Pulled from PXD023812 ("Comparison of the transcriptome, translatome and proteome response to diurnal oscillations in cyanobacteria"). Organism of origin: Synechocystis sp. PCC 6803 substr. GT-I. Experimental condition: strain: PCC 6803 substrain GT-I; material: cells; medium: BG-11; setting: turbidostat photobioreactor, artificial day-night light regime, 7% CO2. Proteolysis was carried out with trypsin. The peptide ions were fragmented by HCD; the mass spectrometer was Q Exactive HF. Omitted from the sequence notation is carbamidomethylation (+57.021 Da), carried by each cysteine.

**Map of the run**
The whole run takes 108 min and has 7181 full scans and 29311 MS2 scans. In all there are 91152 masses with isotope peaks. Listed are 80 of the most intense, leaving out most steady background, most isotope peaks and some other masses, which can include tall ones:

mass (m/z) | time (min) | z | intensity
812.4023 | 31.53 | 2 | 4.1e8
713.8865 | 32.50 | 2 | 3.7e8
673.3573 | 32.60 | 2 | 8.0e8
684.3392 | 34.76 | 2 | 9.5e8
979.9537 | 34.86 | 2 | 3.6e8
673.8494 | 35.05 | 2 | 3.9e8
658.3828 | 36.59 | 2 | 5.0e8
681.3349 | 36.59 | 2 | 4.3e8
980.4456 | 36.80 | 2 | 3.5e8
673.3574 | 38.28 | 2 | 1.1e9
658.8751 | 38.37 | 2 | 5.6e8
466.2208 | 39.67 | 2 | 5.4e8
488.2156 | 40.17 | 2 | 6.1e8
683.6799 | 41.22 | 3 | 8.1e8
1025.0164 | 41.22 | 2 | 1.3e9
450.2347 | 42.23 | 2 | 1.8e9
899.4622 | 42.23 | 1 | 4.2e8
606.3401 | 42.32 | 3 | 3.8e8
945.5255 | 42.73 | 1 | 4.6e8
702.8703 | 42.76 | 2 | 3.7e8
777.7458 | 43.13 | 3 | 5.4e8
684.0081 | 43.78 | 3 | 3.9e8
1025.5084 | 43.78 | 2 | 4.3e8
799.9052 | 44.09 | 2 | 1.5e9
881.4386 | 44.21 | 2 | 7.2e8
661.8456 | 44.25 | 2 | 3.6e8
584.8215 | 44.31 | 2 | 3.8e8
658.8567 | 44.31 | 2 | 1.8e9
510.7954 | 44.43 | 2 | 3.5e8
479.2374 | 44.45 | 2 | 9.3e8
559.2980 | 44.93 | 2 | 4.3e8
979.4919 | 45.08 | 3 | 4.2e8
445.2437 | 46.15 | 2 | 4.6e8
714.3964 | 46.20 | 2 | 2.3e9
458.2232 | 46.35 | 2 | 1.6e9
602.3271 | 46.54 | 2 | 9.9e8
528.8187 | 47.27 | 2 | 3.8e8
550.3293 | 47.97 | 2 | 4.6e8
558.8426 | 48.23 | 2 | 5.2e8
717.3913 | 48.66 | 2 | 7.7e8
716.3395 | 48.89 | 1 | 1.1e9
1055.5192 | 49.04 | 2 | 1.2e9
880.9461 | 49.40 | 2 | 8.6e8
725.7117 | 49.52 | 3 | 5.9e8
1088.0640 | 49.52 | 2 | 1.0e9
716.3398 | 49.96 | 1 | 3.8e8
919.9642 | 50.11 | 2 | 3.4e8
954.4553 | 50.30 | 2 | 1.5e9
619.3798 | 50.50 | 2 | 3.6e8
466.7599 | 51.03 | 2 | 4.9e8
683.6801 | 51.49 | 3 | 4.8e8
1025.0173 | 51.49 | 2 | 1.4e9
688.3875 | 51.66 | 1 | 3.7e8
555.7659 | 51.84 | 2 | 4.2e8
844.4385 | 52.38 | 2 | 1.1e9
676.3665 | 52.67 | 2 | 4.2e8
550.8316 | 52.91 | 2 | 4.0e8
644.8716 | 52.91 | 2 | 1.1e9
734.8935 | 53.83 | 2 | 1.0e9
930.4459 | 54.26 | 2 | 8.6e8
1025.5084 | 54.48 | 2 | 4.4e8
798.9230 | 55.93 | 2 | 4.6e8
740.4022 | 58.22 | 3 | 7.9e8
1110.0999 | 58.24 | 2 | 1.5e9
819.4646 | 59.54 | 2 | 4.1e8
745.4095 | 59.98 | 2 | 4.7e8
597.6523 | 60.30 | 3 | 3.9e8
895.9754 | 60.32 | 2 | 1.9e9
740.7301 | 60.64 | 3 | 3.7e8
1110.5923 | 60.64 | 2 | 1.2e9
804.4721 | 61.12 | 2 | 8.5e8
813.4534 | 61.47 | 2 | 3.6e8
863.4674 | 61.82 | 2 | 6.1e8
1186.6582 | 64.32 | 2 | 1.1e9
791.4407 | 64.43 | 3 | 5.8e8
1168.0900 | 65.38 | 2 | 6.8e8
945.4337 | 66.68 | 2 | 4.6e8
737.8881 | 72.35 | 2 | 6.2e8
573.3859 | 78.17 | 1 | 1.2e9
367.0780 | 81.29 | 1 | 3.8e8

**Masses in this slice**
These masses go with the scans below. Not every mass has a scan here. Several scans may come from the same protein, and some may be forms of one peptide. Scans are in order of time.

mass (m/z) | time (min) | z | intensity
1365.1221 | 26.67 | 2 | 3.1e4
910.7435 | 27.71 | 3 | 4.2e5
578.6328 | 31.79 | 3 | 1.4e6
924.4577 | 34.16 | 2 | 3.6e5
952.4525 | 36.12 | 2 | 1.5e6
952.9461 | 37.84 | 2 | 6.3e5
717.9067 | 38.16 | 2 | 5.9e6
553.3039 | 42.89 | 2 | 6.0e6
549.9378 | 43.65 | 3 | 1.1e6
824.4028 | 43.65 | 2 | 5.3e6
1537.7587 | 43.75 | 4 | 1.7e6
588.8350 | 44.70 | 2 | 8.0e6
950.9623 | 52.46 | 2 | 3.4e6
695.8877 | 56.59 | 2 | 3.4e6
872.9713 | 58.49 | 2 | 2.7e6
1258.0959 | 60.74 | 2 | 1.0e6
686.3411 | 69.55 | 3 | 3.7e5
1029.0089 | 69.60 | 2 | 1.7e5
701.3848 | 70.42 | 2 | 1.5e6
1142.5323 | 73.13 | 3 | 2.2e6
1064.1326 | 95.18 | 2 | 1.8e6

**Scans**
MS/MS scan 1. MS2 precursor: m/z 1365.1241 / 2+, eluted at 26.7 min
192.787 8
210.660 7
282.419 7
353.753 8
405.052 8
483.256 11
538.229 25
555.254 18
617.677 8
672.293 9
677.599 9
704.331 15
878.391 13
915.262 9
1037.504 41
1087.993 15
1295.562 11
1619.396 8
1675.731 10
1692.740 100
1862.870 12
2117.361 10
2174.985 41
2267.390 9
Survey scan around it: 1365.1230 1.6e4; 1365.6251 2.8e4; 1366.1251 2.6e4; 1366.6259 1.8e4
Peptide matches:
1) SGGANPAPGSAAVPVSNNTSN(+0.98)SSPSSSGNR (45%)
2) SGGANPAPGSAAVPVSNN(+0.98)TSNSSPSSSGNR (10%)
Too few site-determining ions to place the modification firmly.
From: N-acetylmuramoyl-L-alanine amidase (amiA, P73736), if the peptide is right
Peak assignments (best match): y7 704.331 | y9 878.391 | y13 1295.562 | y17 1692.740 | y19 1862.870 | y23 2174.985 | y23++ 1087.993 | b7 555.254 | b13 1037.504 | y17-NH3 1675.731 | b7-NH3 538.229 | internal PGSAAV 483.256

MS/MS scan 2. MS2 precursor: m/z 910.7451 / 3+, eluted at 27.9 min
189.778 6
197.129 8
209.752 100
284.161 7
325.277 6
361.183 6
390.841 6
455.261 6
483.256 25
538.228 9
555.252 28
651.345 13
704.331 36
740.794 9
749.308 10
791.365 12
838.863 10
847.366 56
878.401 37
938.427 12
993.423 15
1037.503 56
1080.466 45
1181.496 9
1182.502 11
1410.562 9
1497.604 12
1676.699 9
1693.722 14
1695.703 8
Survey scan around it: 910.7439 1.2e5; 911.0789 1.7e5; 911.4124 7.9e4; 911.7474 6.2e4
Peptide matches:
1) SGGANPAPGSAAVPVSN(+0.98)NTSN(+0.98)SSPSSSGNR (55%)
2) SGGANPAPGSAAVPVSNN(+0.98)TSN(+0.98)SSPSSSGNR (35%)
Too few site-determining ions to place the modification firmly.
From: N-acetylmuramoyl-L-alanine amidase (amiA, P73736)
Peak assignments (best match): y7 704.331 | y8 791.365 | y9 878.401 | y10 993.423 | y11 1080.466 | y12 1181.496 | y14 1410.562 | y15 1497.604 | y15++ 749.308 | y17 1693.722 | y17++ 847.366 | b7 555.252 | b12 938.427 | b13 1037.503 | y15-NH3++ 740.794 | y17-NH3 1676.699 | y17-NH3++ 838.863 | b7-NH3 538.228 | internal VP 197.129 | internal PVS 284.161 | internal PGSAAV 483.256 | y12 iso1 1182.502

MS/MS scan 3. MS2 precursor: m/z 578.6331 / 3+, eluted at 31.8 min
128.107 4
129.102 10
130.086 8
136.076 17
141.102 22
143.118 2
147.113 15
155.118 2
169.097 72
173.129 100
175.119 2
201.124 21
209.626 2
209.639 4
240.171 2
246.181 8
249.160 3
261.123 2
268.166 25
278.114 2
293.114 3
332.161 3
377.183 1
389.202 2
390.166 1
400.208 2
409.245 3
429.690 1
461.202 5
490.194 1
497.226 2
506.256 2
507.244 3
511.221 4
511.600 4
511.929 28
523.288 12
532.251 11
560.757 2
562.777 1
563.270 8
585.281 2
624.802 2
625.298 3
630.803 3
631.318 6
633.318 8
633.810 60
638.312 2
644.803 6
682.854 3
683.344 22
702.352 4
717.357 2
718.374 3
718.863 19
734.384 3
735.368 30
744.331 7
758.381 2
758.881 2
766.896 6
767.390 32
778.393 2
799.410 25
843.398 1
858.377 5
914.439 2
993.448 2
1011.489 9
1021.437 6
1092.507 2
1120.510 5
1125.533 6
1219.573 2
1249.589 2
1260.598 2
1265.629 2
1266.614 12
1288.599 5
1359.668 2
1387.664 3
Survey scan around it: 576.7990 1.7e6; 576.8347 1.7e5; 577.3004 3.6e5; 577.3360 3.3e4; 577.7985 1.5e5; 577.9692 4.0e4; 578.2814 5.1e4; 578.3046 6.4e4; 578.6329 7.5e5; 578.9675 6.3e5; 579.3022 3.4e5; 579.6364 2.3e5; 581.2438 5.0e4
Peptide matches:
1) TVPAVPYRDPN(+0.98)NYVK (95%)
From: cysteine synthase (cysM, P72662)
Peak assignments: y1 147.113 | y2 246.181 | y3 409.245 | y4 523.288 | y5 638.312 | y6 735.368 | y9++ 585.281 | y10 1266.614 | y10++ 633.810 | y11++ 683.344 | y12++ 718.863 | y13++ 767.390 | y13+++ 511.929 | b2 201.124 | y1-H2O 129.102 | y1-NH3 130.086 | y4-NH3 506.256 | y10-NH3 1249.589 | y10-H2O++ 624.802 | y10-NH3++ 625.298 | y13-H2O++ 758.381 | y13-NH3++ 758.881 | a2 173.129 | internal PA-CO 141.102 | internal PA 169.097 | internal PY 261.123 | internal VPA 268.166 | internal NY 278.114 | internal NYV 377.183 | internal PN(+0.98)NY 490.194 | internal PYRD 532.251 | internal PYRDPN(+0.98) 744.331 | Imm-Y 136.076

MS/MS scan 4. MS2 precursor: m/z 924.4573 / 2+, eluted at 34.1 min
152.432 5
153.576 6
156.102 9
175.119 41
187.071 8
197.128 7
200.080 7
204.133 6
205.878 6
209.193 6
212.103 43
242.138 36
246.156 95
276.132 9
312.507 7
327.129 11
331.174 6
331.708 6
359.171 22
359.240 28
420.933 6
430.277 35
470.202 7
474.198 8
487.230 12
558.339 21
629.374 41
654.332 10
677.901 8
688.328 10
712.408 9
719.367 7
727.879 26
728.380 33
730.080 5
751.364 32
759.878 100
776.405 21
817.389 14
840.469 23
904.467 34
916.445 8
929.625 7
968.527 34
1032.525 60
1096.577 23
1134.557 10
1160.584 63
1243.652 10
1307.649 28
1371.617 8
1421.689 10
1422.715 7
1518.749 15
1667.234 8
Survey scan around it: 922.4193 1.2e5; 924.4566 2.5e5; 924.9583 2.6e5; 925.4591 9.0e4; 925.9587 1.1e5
Peptide matches:
1) LTDPNFQQQM(+15.99)AQAIAR (99%)
From: N-acetylmuramoyl-L-alanine amidase (amiA, P73736)
Peak assignments: y1 175.119 | y2 246.156 | y3 359.240 | y4 430.277 | y5 558.339 | y6 629.374 | y7 776.405 | y8 904.467 | y9 1032.525 | y10 1160.584 | y11 1307.649 | y11++ 654.332 | y12 1421.689 | y13 1518.749 | y13++ 759.878 | y14++ 817.389 | b6 688.328 | y7-CH4SO 712.408 | y8-CH4SO 840.469 | y9-CH4SO 968.527 | y11-CH4SO 1243.652 | y13-CH4SO++ 727.879 | y13-NH3++ 751.364 | b2-H2O 197.128 | internal PN 212.103 | internal FQ 276.132 | internal DPN 327.129 | internal PNF 359.171 | internal DPNF 474.198 | internal PNFQ 487.230 | y13-CH4SO++ iso1 728.380

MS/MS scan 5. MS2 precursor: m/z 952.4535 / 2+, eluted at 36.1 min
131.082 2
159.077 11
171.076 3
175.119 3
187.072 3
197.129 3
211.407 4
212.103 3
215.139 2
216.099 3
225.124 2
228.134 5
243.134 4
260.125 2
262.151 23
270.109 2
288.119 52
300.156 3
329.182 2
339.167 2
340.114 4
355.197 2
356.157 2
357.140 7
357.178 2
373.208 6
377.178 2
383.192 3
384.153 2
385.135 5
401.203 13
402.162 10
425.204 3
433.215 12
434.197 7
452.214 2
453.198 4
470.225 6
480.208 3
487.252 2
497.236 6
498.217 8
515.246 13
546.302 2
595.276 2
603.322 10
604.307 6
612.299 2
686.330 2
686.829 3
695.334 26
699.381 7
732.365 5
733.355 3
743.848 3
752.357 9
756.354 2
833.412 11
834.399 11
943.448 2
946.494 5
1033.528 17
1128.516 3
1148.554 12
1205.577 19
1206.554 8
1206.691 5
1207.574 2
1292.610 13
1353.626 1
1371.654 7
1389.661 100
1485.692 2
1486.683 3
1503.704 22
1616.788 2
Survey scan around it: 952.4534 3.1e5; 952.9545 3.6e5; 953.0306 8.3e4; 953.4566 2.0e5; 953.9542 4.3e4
Peptide matches:
1) TGEINPSGN(+0.98)SITEGIGNSR (99%)
From: cysteine synthase (cysM, P72662)
Peak assignments: y1 175.119 | y2 262.151 | y4 433.215 | y5 546.302 | y6 603.322 | y7 732.365 | y8 833.412 | y9 946.494 | y10 1033.528 | y11 1148.554 | y12 1205.577 | y13 1292.610 | y14 1389.661 | y14++ 695.334 | y15 1503.704 | y15++ 752.357 | y16 1616.788 | b2 159.077 | b3 288.119 | b4 401.203 | b5 515.246 | b6 612.299 | b8 756.354 | y14-H2O 1371.654 | y14-H2O++ 686.330 | y15-H2O 1485.692 | y15-NH3 1486.683 | y15-NH3++ 743.848 | b3-H2O 270.109 | b4-H2O 383.192 | b5-H2O 497.236 | b5-NH3 498.217 | b6-NH3 595.276 | a2 131.082 | a3 260.125 | a4 373.208 | a5 487.252 | p-H2O++ 943.448 | internal GE 187.072 | internal IT-H2O 197.129 | internal NP 212.103 | internal IT 215.139 | internal EI-H2O 225.124 | internal IN 228.134 | internal EI 243.134 | internal GEI 300.156 | internal EIN-H2O 339.167 | internal NPSG 356.157 | internal PSGN(+0.98) 357.140 | internal EIN 357.178 | y14-H2O++ iso1 686.829

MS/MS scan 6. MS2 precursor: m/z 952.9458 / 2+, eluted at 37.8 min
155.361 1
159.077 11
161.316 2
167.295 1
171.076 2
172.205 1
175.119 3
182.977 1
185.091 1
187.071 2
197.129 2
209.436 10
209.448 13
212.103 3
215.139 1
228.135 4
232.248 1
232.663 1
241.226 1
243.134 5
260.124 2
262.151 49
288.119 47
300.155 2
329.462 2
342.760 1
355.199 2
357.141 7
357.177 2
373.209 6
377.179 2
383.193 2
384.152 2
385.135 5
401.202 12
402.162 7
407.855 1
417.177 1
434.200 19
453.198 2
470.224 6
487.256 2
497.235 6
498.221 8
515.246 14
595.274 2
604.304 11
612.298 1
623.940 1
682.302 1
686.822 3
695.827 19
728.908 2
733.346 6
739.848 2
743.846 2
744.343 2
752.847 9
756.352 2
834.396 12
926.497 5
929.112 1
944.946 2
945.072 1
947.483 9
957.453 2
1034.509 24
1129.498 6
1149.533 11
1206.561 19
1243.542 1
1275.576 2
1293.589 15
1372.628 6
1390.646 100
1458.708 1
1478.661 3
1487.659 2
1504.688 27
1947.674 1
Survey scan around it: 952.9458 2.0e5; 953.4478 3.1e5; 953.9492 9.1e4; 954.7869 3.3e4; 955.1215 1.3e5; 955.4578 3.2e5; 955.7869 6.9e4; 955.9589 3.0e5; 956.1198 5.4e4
Against scan 5, the neutral mass is about 0.98 Da heavier. The peaks in common include that scan's b2, b3, b4, b5, b6, b8, y1 and y2. Shifted by that mass: scan 5's y4 to 434.200, y6 to 604.304, y7 to 733.346, y8 to 834.396, y9 to 947.483.
Peptide matches:
1) TGEINPSGN(+0.98)SITEGIGN(+0.98)SR (99%)
From: cysteine synthase (cysM, P72662)
Peak assignments: y1 175.119 | y2 262.151 | y3 377.179 | y4 434.200 | y6 604.304 | y7 733.346 | y8 834.396 | y9 947.483 | y10 1034.509 | y11 1149.533 | y12 1206.561 | y13 1293.589 | y14 1390.646 | y14++ 695.827 | y15 1504.688 | y15++ 752.847 | b2 159.077 | b3 288.119 | b4 401.202 | b5 515.246 | b6 612.298 | b8 756.352 | y4-NH3 417.177 | y13-H2O 1275.576 | y14-H2O 1372.628 | y14-H2O++ 686.822 | y15-NH3 1487.659 | y15-H2O++ 743.846 | b4-H2O 383.193 | b5-H2O 497.235 | b5-NH3 498.221 | b6-NH3 595.274 | b7-NH3 682.302 | a3 260.124 | a4 373.209 | internal PS 185.091 | internal GE 187.071 | internal IT-H2O 197.129 | internal NP 212.103 | internal IT 215.139 | internal IN 228.135 | internal EI 243.134 | internal GEI 300.155 | internal PSGN(+0.98) 357.141 | internal EIN 357.177 | y15-H2O++ iso1 744.343

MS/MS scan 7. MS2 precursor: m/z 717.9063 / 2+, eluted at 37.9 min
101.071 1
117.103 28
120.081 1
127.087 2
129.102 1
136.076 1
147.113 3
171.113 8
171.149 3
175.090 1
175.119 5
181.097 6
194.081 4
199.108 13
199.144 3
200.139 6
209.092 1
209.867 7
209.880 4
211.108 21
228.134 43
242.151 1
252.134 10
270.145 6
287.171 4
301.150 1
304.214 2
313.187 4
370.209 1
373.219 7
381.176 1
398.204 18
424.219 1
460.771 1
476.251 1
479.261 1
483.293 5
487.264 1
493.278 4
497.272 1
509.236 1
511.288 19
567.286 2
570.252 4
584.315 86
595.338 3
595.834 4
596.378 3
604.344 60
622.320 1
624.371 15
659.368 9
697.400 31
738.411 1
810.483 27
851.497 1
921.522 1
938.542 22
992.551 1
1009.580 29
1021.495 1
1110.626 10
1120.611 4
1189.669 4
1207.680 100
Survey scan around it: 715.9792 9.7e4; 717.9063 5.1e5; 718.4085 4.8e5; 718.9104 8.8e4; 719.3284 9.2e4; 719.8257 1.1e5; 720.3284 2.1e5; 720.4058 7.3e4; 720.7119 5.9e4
Peptide matches:
1) VQPTAQLIPNPTR (99%)
From: N-acetylmuramoyl-L-alanine amidase (amiA, P73736)
Peak assignments: y1 175.119 | y3 373.219 | y4 487.264 | y5 584.315 | y6 697.400 | y7 810.483 | y8 938.542 | y9 1009.580 | y10 1110.626 | y11 1207.680 | y11++ 604.344 | b2 228.134 | b5 497.272 | b7 738.411 | b8 851.497 | y5-NH3 567.286 | y8-NH3 921.522 | y8-H2O++ 460.771 | y9-NH3 992.551 | y11-H2O 1189.669 | y11-H2O++ 595.338 | y11-NH3++ 595.834 | y12-H2O++ 659.368 | b2-NH3 211.108 | b5-H2O 479.261 | a2 200.139 | internal PT-CO 171.113 | internal PT-H2O 181.097 | internal PT 199.108 | internal QL 242.151 | internal PTA-H2O 252.134 | internal PTA 270.145 | internal TAQ 301.150 | internal AQL 313.187 | internal QPTA 398.204 | internal PTAQL 511.288 | internal PTAQLI 624.371 | Imm-Q 101.071

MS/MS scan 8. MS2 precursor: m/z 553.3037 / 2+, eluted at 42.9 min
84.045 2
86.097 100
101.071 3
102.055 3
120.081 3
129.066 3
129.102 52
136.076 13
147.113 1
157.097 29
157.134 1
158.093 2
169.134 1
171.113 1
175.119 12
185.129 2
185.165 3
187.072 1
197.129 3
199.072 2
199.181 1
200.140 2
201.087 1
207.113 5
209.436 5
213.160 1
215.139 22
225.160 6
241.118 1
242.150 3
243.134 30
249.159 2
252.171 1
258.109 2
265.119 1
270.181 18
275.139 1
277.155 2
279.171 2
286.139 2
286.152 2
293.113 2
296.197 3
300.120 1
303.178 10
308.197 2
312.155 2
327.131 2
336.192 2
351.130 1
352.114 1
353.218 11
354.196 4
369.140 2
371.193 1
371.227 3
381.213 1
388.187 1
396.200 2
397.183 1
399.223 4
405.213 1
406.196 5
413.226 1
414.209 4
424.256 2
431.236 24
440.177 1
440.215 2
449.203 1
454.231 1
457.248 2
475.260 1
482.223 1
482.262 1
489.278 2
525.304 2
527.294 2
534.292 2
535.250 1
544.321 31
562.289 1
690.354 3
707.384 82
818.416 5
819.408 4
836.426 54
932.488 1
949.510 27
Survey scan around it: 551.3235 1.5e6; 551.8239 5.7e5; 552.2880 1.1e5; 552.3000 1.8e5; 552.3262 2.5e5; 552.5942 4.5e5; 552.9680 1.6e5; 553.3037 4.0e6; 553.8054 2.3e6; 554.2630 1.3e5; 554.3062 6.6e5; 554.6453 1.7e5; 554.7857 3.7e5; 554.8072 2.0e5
Peptide matches:
1) GVLEYLQQR (99%)
From: N-acetylmuramoyl-L-alanine amidase (amiA, P73736)
Peak assignments: y1 175.119 | y2 303.178 | y3 431.236 | y4 544.321 | y5 707.384 | y5++ 354.196 | y6 836.426 | y7 949.510 | y7++ 475.260 | b2 157.097 | b3 270.181 | b4 399.223 | b5 562.289 | y1-NH3 158.093 | y2-NH3 286.152 | y3-H2O 413.226 | y3-NH3 414.209 | y4-NH3 527.294 | y5-NH3 690.354 | y6-H2O 818.416 | y6-NH3 819.408 | y7-NH3 932.488 | b3-H2O 252.171 | b4-H2O 381.213 | a2 129.102 | a4 371.227 | a5 534.292 | internal VL-CO 185.165 | internal VL 213.160 | internal LE-CO 215.139 | internal LQ 242.150 | internal LE 243.134 | internal YL-CO 249.159 | internal EY-CO 265.119 | internal YL 277.155 | internal EY 293.113 | internal LEY-H2O 388.187 | internal YLQ 405.213 | internal LEY 406.196 | Imm-E-H2O 84.045 | Imm-L/I 86.097 | Imm-Q 101.071 | Imm-E 102.055 | Imm-Y 136.076

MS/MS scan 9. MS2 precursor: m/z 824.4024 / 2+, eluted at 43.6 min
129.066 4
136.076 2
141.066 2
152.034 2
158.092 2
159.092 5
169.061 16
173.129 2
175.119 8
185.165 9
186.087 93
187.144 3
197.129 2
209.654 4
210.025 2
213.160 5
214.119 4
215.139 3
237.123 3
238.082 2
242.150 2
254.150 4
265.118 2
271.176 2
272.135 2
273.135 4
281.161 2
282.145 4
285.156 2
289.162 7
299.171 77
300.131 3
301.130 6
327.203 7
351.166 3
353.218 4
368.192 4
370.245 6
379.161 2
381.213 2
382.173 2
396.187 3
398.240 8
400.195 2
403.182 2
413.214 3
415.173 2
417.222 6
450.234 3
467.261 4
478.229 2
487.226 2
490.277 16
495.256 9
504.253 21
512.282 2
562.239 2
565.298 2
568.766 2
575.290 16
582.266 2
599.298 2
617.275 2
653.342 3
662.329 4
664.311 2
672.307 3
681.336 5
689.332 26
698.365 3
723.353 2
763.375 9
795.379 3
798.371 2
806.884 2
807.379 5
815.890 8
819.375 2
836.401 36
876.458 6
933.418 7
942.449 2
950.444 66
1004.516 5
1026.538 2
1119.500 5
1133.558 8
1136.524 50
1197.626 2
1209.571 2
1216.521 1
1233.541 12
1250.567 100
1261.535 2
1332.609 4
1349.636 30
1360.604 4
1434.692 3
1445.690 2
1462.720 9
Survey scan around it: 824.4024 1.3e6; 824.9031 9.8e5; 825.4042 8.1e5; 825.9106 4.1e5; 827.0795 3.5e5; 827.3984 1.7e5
Peptide matches:
1) GQLVNWNFNASQNR (99%)
From: N-acetylmuramoyl-L-alanine amidase (amiA, P73736)
Peak assignments: y1 175.119 | y2 289.162 | y3 417.222 | y4 504.253 | y5 575.290 | y6 689.332 | y7 836.401 | y8 950.444 | y9 1136.524 | y9++ 568.766 | y10 1250.567 | y11 1349.636 | y12 1462.720 | b2 186.087 | b3 299.171 | b4 398.240 | b5 512.282 | b6 698.365 | y2-NH3 272.135 | y3-NH3 400.195 | y4-NH3 487.226 | y6-NH3 672.307 | y7-NH3 819.375 | y8-NH3 933.418 | y9-NH3 1119.500 | y10-NH3 1233.541 | y10-NH3++ 617.275 | y11-NH3 1332.609 | y12-NH3 1445.690 | y12-NH3++ 723.353 | b2-NH3 169.061 | b3-H2O 281.161 | b3-NH3 282.145 | b4-NH3 381.213 | b5-NH3 495.256 | b6-NH3 681.336 | b7-NH3 795.379 | b8-NH3 942.449 | a2 158.092 | a3 271.176 | a4 370.245 | p-NH3++ 815.890 | internal LV-CO 185.165 | internal LV 213.160 | internal VN 214.119 | internal QL 242.150 | internal NW-CO 273.135 | internal NW 301.130 | internal LVN 327.203 | internal NWN 415.173 | internal NWNF 562.239 | Imm-W 159.092

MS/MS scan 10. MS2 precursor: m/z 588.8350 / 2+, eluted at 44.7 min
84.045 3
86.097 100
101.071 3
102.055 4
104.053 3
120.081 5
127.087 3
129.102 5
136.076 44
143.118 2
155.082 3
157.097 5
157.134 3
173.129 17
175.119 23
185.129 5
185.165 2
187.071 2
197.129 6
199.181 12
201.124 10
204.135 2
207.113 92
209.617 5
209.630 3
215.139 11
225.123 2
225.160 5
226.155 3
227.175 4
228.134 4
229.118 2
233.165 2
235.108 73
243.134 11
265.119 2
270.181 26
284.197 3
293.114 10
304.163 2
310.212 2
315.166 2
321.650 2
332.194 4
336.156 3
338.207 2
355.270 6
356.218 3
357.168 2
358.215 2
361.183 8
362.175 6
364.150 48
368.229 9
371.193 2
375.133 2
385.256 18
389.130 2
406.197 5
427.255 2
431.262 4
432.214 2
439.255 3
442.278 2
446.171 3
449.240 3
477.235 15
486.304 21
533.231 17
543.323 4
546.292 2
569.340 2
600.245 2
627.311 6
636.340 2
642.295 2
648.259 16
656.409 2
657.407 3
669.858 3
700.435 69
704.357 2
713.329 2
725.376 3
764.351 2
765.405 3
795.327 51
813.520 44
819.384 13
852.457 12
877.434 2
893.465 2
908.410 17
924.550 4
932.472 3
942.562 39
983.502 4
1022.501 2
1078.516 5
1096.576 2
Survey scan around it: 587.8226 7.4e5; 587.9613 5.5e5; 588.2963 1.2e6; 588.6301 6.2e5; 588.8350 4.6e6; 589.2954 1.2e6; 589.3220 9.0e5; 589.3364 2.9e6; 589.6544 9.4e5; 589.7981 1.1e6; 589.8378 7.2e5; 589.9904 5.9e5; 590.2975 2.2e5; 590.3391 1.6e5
Peptide matches:
1) AYELITTPLR (99%)
From: 3-amino-5-hydroxybenzoic acid synthase (slr1140, P73264)
Peak assignments: y1 175.119 | y3 385.256 | y4 486.304 | y6 700.435 | y7 813.520 | y8 942.562 | b2 235.108 | b3 364.150 | b4 477.235 | y3-NH3 368.229 | y5-H2O 569.340 | y8-H2O 924.550 | a2 207.113 | a3 336.156 | a4 449.240 | internal IT-H2O 197.129 | internal LI-CO 199.181 | internal IT 215.139 | internal EL-H2O 225.123 | internal LI 227.175 | internal EL 243.134 | internal YE-CO 265.119 | internal YE 293.114 | internal ELI-H2O 338.207 | internal ELI 356.218 | internal YEL 406.197 | Imm-E-H2O 84.045 | Imm-L/I 86.097 | Imm-E 102.055 | Imm-Y 136.076

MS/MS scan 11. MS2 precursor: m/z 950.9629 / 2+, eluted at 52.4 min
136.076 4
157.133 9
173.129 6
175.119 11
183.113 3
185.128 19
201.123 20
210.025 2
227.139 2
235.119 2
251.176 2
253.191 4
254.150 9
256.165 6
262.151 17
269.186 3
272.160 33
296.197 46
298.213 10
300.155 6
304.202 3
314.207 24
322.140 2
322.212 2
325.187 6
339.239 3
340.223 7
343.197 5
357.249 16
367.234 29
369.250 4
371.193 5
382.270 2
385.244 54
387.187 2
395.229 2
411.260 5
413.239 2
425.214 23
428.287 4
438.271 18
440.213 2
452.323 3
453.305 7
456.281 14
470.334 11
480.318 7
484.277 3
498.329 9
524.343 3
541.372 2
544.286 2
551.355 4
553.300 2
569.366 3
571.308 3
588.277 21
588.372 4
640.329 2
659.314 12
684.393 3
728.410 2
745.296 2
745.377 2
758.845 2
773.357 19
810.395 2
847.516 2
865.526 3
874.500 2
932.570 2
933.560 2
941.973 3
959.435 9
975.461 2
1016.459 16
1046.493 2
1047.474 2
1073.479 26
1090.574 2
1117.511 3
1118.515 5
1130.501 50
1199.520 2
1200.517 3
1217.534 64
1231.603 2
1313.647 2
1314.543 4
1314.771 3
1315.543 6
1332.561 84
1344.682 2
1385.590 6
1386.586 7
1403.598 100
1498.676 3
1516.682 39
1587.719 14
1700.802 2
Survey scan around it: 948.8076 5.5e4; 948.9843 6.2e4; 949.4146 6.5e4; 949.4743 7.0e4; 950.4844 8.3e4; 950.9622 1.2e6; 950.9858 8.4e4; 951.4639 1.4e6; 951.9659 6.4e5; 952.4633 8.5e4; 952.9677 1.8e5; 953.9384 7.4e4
Peptide matches:
1) LSLALADSGGGWNAYYSR (99%)
From: N-acetylmuramoyl-L-alanine amidase (amiA, P73736)
Peak assignments: y1 175.119 | y2 262.151 | y3 425.214 | y4 588.277 | y5 659.314 | y6 773.357 | y7 959.435 | y8 1016.459 | y9 1073.479 | y10 1130.501 | y11 1217.534 | y12 1332.561 | y13 1403.598 | y14 1516.682 | y14++ 758.845 | y15 1587.719 | y16 1700.802 | b2 201.123 | b3 314.207 | b4 385.244 | b5 498.329 | b6 569.366 | b7 684.393 | b14 1313.647 | y11-H2O 1199.520 | y11-NH3 1200.517 | y12-H2O 1314.543 | y12-NH3 1315.543 | y13-H2O 1385.590 | y14-H2O 1498.676 | b2-H2O 183.113 | b3-H2O 296.197 | b4-H2O 367.234 | b5-H2O 480.318 | b6-H2O 551.355 | a2 173.129 | a4 357.249 | a5 470.334 | a6 541.372 | internal LA-CO 157.133 | internal LA 185.128 | internal SLA-H2O 254.150 | internal ALA 256.165 | internal SLA 272.160 | internal LAL 298.213 | internal LAD 300.155 | internal LALA 369.250 | internal ALAD 371.193 | internal LADS 387.187 | Imm-Y 136.076 | y13-H2O iso1 1386.586

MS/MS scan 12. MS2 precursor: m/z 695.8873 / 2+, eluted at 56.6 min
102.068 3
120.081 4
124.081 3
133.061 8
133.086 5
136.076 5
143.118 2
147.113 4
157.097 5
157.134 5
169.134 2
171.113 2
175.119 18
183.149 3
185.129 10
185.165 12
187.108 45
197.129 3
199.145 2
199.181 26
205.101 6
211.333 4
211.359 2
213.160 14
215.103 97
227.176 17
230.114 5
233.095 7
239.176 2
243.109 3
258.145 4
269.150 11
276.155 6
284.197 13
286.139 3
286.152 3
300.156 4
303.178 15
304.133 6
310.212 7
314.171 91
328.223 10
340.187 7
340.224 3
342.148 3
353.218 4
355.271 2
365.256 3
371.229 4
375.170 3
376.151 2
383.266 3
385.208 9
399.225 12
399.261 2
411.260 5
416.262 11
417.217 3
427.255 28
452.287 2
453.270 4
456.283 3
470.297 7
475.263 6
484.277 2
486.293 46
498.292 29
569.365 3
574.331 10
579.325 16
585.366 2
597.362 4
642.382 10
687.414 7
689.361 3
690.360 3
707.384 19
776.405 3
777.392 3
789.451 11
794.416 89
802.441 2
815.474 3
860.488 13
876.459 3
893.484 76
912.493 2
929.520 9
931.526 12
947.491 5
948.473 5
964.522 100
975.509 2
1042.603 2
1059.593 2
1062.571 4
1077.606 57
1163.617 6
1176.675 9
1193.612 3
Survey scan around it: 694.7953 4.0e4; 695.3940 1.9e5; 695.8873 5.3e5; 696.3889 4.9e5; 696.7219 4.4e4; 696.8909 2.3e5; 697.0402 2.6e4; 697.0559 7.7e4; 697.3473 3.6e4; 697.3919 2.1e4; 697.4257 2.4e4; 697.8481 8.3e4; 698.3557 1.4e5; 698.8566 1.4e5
Peptide matches:
1) DVVLAVSQYLQR (99%)
From: N-acetylmuramoyl-L-alanine amidase (amiA, P73736)
Peak assignments: y1 175.119 | y2 303.178 | y3 416.262 | y4 579.325 | y5 707.384 | y6 794.416 | y7 893.484 | y8 964.522 | y9 1077.606 | y10 1176.675 | b2 215.103 | b3 314.171 | b4 427.255 | b5 498.292 | b6 597.362 | b9 975.509 | y2-NH3 286.152 | y5-NH3 690.360 | y6-H2O 776.405 | y6-NH3 777.392 | y7-NH3 876.459 | y8-NH3 947.491 | y9-H2O 1059.593 | a2 187.108 | a4 399.261 | a5 470.297 | internal AV-CO 143.118 | internal LA-CO 157.134 | internal AV 171.113 | internal LA 185.129 | internal VL-CO 185.165 | internal VV 199.145 | internal VL 213.160 | internal AVS 258.145 | internal VLA 284.197 | internal LAVS 371.229 | internal VVLA 383.266 | Imm-Y 136.076
Likely co-fragmented peptide: LITQIYDPTINQLVQTAR [z=3] - b2 227.176 | b3 328.223 | b4 456.283 | y4 475.263 | b5 569.365 | y5 574.331 | y6 687.414 | y7 815.474 | y8 929.520 | y9 1042.603

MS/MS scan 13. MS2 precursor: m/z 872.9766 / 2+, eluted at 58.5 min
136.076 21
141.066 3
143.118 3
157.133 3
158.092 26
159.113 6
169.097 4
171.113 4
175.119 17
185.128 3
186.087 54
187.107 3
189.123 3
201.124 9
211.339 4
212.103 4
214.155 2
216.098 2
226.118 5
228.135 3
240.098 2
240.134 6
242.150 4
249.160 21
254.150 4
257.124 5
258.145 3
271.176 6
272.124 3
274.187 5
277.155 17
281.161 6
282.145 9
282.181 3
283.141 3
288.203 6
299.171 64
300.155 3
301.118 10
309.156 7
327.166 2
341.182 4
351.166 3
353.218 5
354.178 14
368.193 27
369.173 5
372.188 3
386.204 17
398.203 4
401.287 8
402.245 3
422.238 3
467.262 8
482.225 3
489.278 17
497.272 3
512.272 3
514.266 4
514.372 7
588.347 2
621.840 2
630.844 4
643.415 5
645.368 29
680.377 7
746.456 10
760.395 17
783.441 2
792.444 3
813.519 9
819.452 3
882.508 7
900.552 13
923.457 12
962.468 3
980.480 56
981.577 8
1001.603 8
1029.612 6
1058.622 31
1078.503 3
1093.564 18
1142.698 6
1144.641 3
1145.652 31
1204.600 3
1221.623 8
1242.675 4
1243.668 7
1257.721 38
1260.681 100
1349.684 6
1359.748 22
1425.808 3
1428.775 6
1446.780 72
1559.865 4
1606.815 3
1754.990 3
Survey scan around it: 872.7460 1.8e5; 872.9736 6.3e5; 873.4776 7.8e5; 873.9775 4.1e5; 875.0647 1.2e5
Peptide matches:
1) NAISVN(+0.98)SGTSGLEILLR (99%)
From: 3-amino-5-hydroxybenzoic acid synthase (slr1140, P73264)
Peak assignments: y1 175.119 | y2 288.203 | y3 401.287 | y4 514.372 | y5 643.415 | y7 813.519 | y8 900.552 | y9 1001.603 | y10 1058.622 | y11 1145.652 | y12 1260.681 | y12++ 630.844 | y13 1359.748 | y13++ 680.377 | y14 1446.780 | y15 1559.865 | b2 186.087 | b3 299.171 | b4 386.204 | y12-H2O 1242.675 | y12-H2O++ 621.840 | y14-H2O 1428.775 | b3-H2O 281.161 | b3-NH3 282.145 | b4-H2O 368.193 | b4-NH3 369.173 | b5-H2O 467.262 | a2 158.092 | a3 271.176 | internal GL-CO 143.118 | internal AI-CO 157.133 | internal SV-CO 159.113 | internal SV-H2O 169.097 | internal GL 171.113 | internal AI 185.128 | internal SV 187.107 | internal IS 201.124 | internal SGL-H2O 240.134 | internal SGL 258.145 | internal GLE 300.155

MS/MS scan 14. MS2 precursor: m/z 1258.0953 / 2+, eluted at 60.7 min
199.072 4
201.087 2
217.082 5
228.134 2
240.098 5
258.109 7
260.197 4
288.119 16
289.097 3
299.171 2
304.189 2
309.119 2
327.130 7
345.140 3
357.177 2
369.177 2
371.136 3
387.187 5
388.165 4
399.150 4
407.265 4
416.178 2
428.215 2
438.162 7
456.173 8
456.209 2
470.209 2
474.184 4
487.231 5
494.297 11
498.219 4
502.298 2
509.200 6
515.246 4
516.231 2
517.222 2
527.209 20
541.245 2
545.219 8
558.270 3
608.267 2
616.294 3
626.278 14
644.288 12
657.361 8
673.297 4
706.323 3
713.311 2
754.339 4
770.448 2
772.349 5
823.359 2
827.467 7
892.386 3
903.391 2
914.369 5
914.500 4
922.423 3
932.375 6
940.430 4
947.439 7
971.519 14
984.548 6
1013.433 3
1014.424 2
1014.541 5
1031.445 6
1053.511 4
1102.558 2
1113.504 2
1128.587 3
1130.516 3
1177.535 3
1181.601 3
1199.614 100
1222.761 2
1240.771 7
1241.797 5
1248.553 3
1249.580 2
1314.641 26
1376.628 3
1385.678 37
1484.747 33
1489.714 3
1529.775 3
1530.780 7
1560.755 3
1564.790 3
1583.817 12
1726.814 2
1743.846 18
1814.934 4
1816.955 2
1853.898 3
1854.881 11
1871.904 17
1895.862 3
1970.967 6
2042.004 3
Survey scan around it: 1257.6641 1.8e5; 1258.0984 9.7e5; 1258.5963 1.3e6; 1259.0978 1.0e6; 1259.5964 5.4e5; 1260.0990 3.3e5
Peptide matches:
1) EQSEAVQCVVADPMGSGLYSFIK (99%)
From: cysteine synthase (cysM, P72662)
Peak assignments: y2 260.197 | y3 407.265 | y4 494.297 | y5 657.361 | y6 770.448 | y7 827.467 | y8 914.500 | y9 971.519 | y10 1102.558 | y11 1199.614 | y12 1314.641 | y13 1385.678 | y14 1484.747 | y15 1583.817 | y16 1743.846 | y17 1871.904 | y18 1970.967 | y19 2042.004 | b2 258.109 | b3 345.140 | b4 474.184 | b5 545.219 | b6 644.288 | b7 772.349 | b8 932.375 | b9 1031.445 | b10 1130.516 | y11-H2O 1181.601 | y16-NH3 1726.814 | y17-H2O 1853.898 | y17-NH3 1854.881 | b2-H2O 240.098 | b3-H2O 327.130 | b4-H2O 456.173 | b5-H2O 527.209 | b6-H2O 626.278 | b7-H2O 754.339 | b8-H2O 914.369 | b9-H2O 1013.433 | b9-NH3 1014.424 | a5 517.222 | a6 616.294 | p-NH3++ 1249.580 | internal SE-H2O 199.072 | internal EA 201.087 | internal SE 217.082 | internal VQ 228.134 | internal SEA 288.119 | internal QC 289.097 | internal AVQ 299.171 | internal SEAV 387.187 | internal VQC 388.165 | internal QSEA 416.178 | internal EAVQ 428.215 | internal VQCV 487.231

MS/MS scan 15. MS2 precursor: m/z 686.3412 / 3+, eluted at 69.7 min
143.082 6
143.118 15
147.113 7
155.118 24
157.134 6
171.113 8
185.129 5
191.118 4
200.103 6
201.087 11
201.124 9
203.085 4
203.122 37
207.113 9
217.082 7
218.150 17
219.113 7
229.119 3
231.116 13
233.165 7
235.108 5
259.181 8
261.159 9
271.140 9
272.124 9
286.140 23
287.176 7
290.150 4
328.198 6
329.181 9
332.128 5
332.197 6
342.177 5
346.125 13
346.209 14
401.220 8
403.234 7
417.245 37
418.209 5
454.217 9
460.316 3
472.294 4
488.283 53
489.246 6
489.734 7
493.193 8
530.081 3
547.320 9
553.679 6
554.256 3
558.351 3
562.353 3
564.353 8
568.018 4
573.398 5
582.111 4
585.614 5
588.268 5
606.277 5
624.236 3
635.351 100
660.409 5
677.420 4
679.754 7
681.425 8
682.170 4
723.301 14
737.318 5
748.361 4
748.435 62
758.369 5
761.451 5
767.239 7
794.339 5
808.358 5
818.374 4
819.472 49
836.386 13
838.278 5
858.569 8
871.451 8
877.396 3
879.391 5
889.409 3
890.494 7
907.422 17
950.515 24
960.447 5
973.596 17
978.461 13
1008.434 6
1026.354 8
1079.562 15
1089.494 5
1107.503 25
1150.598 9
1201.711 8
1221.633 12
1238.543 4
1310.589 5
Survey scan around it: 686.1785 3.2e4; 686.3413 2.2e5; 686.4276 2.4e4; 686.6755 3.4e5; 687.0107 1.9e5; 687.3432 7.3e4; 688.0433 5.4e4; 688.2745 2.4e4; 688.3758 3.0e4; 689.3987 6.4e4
Peptide matches:
1) VMSEEFIAAEMALFAAQAK (99%)
From: NAD(P) transhydrogenase subunit alpha (pntA, P73496)
Peak assignments: y1 147.113 | y2 218.150 | y3 346.209 | y4 417.245 | y5 488.283 | y6 635.351 | y7 748.435 | y8 819.472 | y9 950.515 | y10 1079.562 | y11 1150.598 | y12 1221.633 | b2 231.116 | b6 723.301 | b7 836.386 | b8 907.422 | b9 978.461 | b10 1107.503 | b11 1238.543 | y2-NH3 201.124 | y3-H2O 328.198 | y3-NH3 329.181 | b7-H2O 818.374 | b8-H2O 889.409 | b9-H2O 960.447 | b10-H2O 1089.494 | a2 203.122 | a3 290.150 | internal AA 143.082 | internal IA-CO 157.134 | internal IA 185.129 | internal FA-CO 191.118 | internal AQ 200.103 | internal AE 201.087 | internal MA 203.085 | internal SE 217.082 | internal FA 219.113 | internal FI-CO 233.165 | internal FI 261.159 | internal AAQ 271.140 | internal AAE 272.124 | internal AEM 332.128 | internal FIA 332.197 | internal AAQA 342.177 | internal SEE 346.125 | internal FIAA 403.234 | internal FAAQ 418.209 | internal SEEF 493.193

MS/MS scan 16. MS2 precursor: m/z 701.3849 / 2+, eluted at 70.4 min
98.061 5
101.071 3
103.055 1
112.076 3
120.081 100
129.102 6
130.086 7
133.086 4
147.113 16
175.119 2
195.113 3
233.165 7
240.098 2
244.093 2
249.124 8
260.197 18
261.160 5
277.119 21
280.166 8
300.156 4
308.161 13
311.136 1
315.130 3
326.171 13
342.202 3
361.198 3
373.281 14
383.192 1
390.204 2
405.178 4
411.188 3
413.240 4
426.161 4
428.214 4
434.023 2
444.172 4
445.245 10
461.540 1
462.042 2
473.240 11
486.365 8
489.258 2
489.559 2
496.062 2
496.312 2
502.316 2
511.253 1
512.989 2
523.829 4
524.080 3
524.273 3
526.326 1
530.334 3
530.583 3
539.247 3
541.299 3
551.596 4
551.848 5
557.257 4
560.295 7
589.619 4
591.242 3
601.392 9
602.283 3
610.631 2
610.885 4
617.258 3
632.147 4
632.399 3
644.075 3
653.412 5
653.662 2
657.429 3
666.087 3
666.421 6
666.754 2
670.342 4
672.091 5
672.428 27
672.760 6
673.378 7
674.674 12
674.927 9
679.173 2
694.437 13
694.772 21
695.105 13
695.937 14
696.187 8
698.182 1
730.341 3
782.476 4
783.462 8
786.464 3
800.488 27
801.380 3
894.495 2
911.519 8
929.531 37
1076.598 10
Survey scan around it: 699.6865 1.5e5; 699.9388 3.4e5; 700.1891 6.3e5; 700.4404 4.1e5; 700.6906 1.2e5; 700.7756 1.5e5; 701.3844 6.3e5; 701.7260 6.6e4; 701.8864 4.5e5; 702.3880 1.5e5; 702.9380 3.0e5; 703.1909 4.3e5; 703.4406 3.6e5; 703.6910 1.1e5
Peptide matches:
1) (-17.03)-QTLFEQADIILK (99%)
From: NAD(P) transhydrogenase subunit alpha (pntA, P73496)
Peak assignments: y1 147.113 | y2 260.197 | y3 373.281 | y4 486.365 | y5 601.392 | y6 672.428 | y7 800.488 | y8 929.531 | y9 1076.598 | b3 326.171 | b4 473.240 | b5 602.283 | b6 730.341 | b7 801.380 | y1-H2O 129.102 | y1-NH3 130.086 | y7-H2O 782.476 | y7-NH3 783.462 | y8-H2O 911.519 | b3-H2O 308.161 | a4 445.245 | internal LF-CO 233.165 | internal FE-CO 249.124 | internal LF 261.160 | internal FE 277.119 | internal ADI 300.156 | internal QAD 315.130 | internal DII 342.202 | internal LFE 390.204 | internal FEQ 405.178 | internal ADII 413.240 | internal QADI 428.214 | internal EQAD 444.172 | Imm-Q 101.071 | Imm-F 120.081

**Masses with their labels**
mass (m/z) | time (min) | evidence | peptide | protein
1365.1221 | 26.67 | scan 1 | SGGANPAPGSAAVPVSNNTSN(+0.98)SSPSSSGNR (only a guess) | amiA, if the peptide is right
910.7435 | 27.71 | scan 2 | SGGANPAPGSAAVPVSN(+0.98)NTSN(+0.98)SSPSSSGNR (site uncertain) | amiA
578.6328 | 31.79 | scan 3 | TVPAVPYRDPN(+0.98)NYVK | cysM
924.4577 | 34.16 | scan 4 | LTDPNFQQQM(+15.99)AQAIAR | amiA
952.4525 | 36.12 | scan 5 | TGEINPSGN(+0.98)SITEGIGNSR | cysM
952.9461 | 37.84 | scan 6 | TGEINPSGN(+0.98)SITEGIGN(+0.98)SR | cysM
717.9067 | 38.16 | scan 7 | VQPTAQLIPNPTR | amiA
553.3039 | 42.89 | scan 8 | GVLEYLQQR | amiA
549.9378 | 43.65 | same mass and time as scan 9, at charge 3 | GQLVNWNFNASQNR | amiA
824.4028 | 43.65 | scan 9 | GQLVNWNFNASQNR | amiA
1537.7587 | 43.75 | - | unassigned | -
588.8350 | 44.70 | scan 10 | AYELITTPLR | 3-amino-5-hydroxybenzoic acid synthase (P73264)
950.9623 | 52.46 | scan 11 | LSLALADSGGGWNAYYSR | amiA
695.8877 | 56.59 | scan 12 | DVVLAVSQYLQR | amiA
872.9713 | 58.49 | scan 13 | NAISVN(+0.98)SGTSGLEILLR | 3-amino-5-hydroxybenzoic acid synthase (P73264)
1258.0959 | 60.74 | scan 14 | EQSEAVQCVVADPMGSGLYSFIK | cysM
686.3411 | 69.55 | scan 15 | VMSEEFIAAEMALFAAQAK | pntA
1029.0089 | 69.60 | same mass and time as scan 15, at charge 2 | VMSEEFIAAEMALFAAQAK | pntA
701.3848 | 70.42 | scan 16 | (-17.03)-QTLFEQADIILK | pntA
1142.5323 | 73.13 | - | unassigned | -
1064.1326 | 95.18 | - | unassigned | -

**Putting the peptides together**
- Scans 2, 4, 7, 8, 9, 11 and 12: 7 peptides of N-acetylmuramoyl-L-alanine amidase (amiA, P73736). These scans cover residues 24-37, 46-58, 236-253, 268-297, 499-510 and 625-649 of its 649 residues. Scan 1 may belong here too.
- Scans 3, 5, 6 and 14: 3 peptides of cysteine synthase (cysM, P72662). These scans cover residues 115-129 and 194-235 of its 325 residues.
- Scans 10 and 13: 2 peptides of 3-amino-5-hydroxybenzoic acid synthase (slr1140, P73264). These scans cover residues 54-70 and 264-273 of its 378 residues.
- Scans 15 and 16: 2 peptides of NAD(P) transhydrogenase subunit alpha (pntA, P73496). These scans cover residues 81-92 and 250-268 of its 530 residues.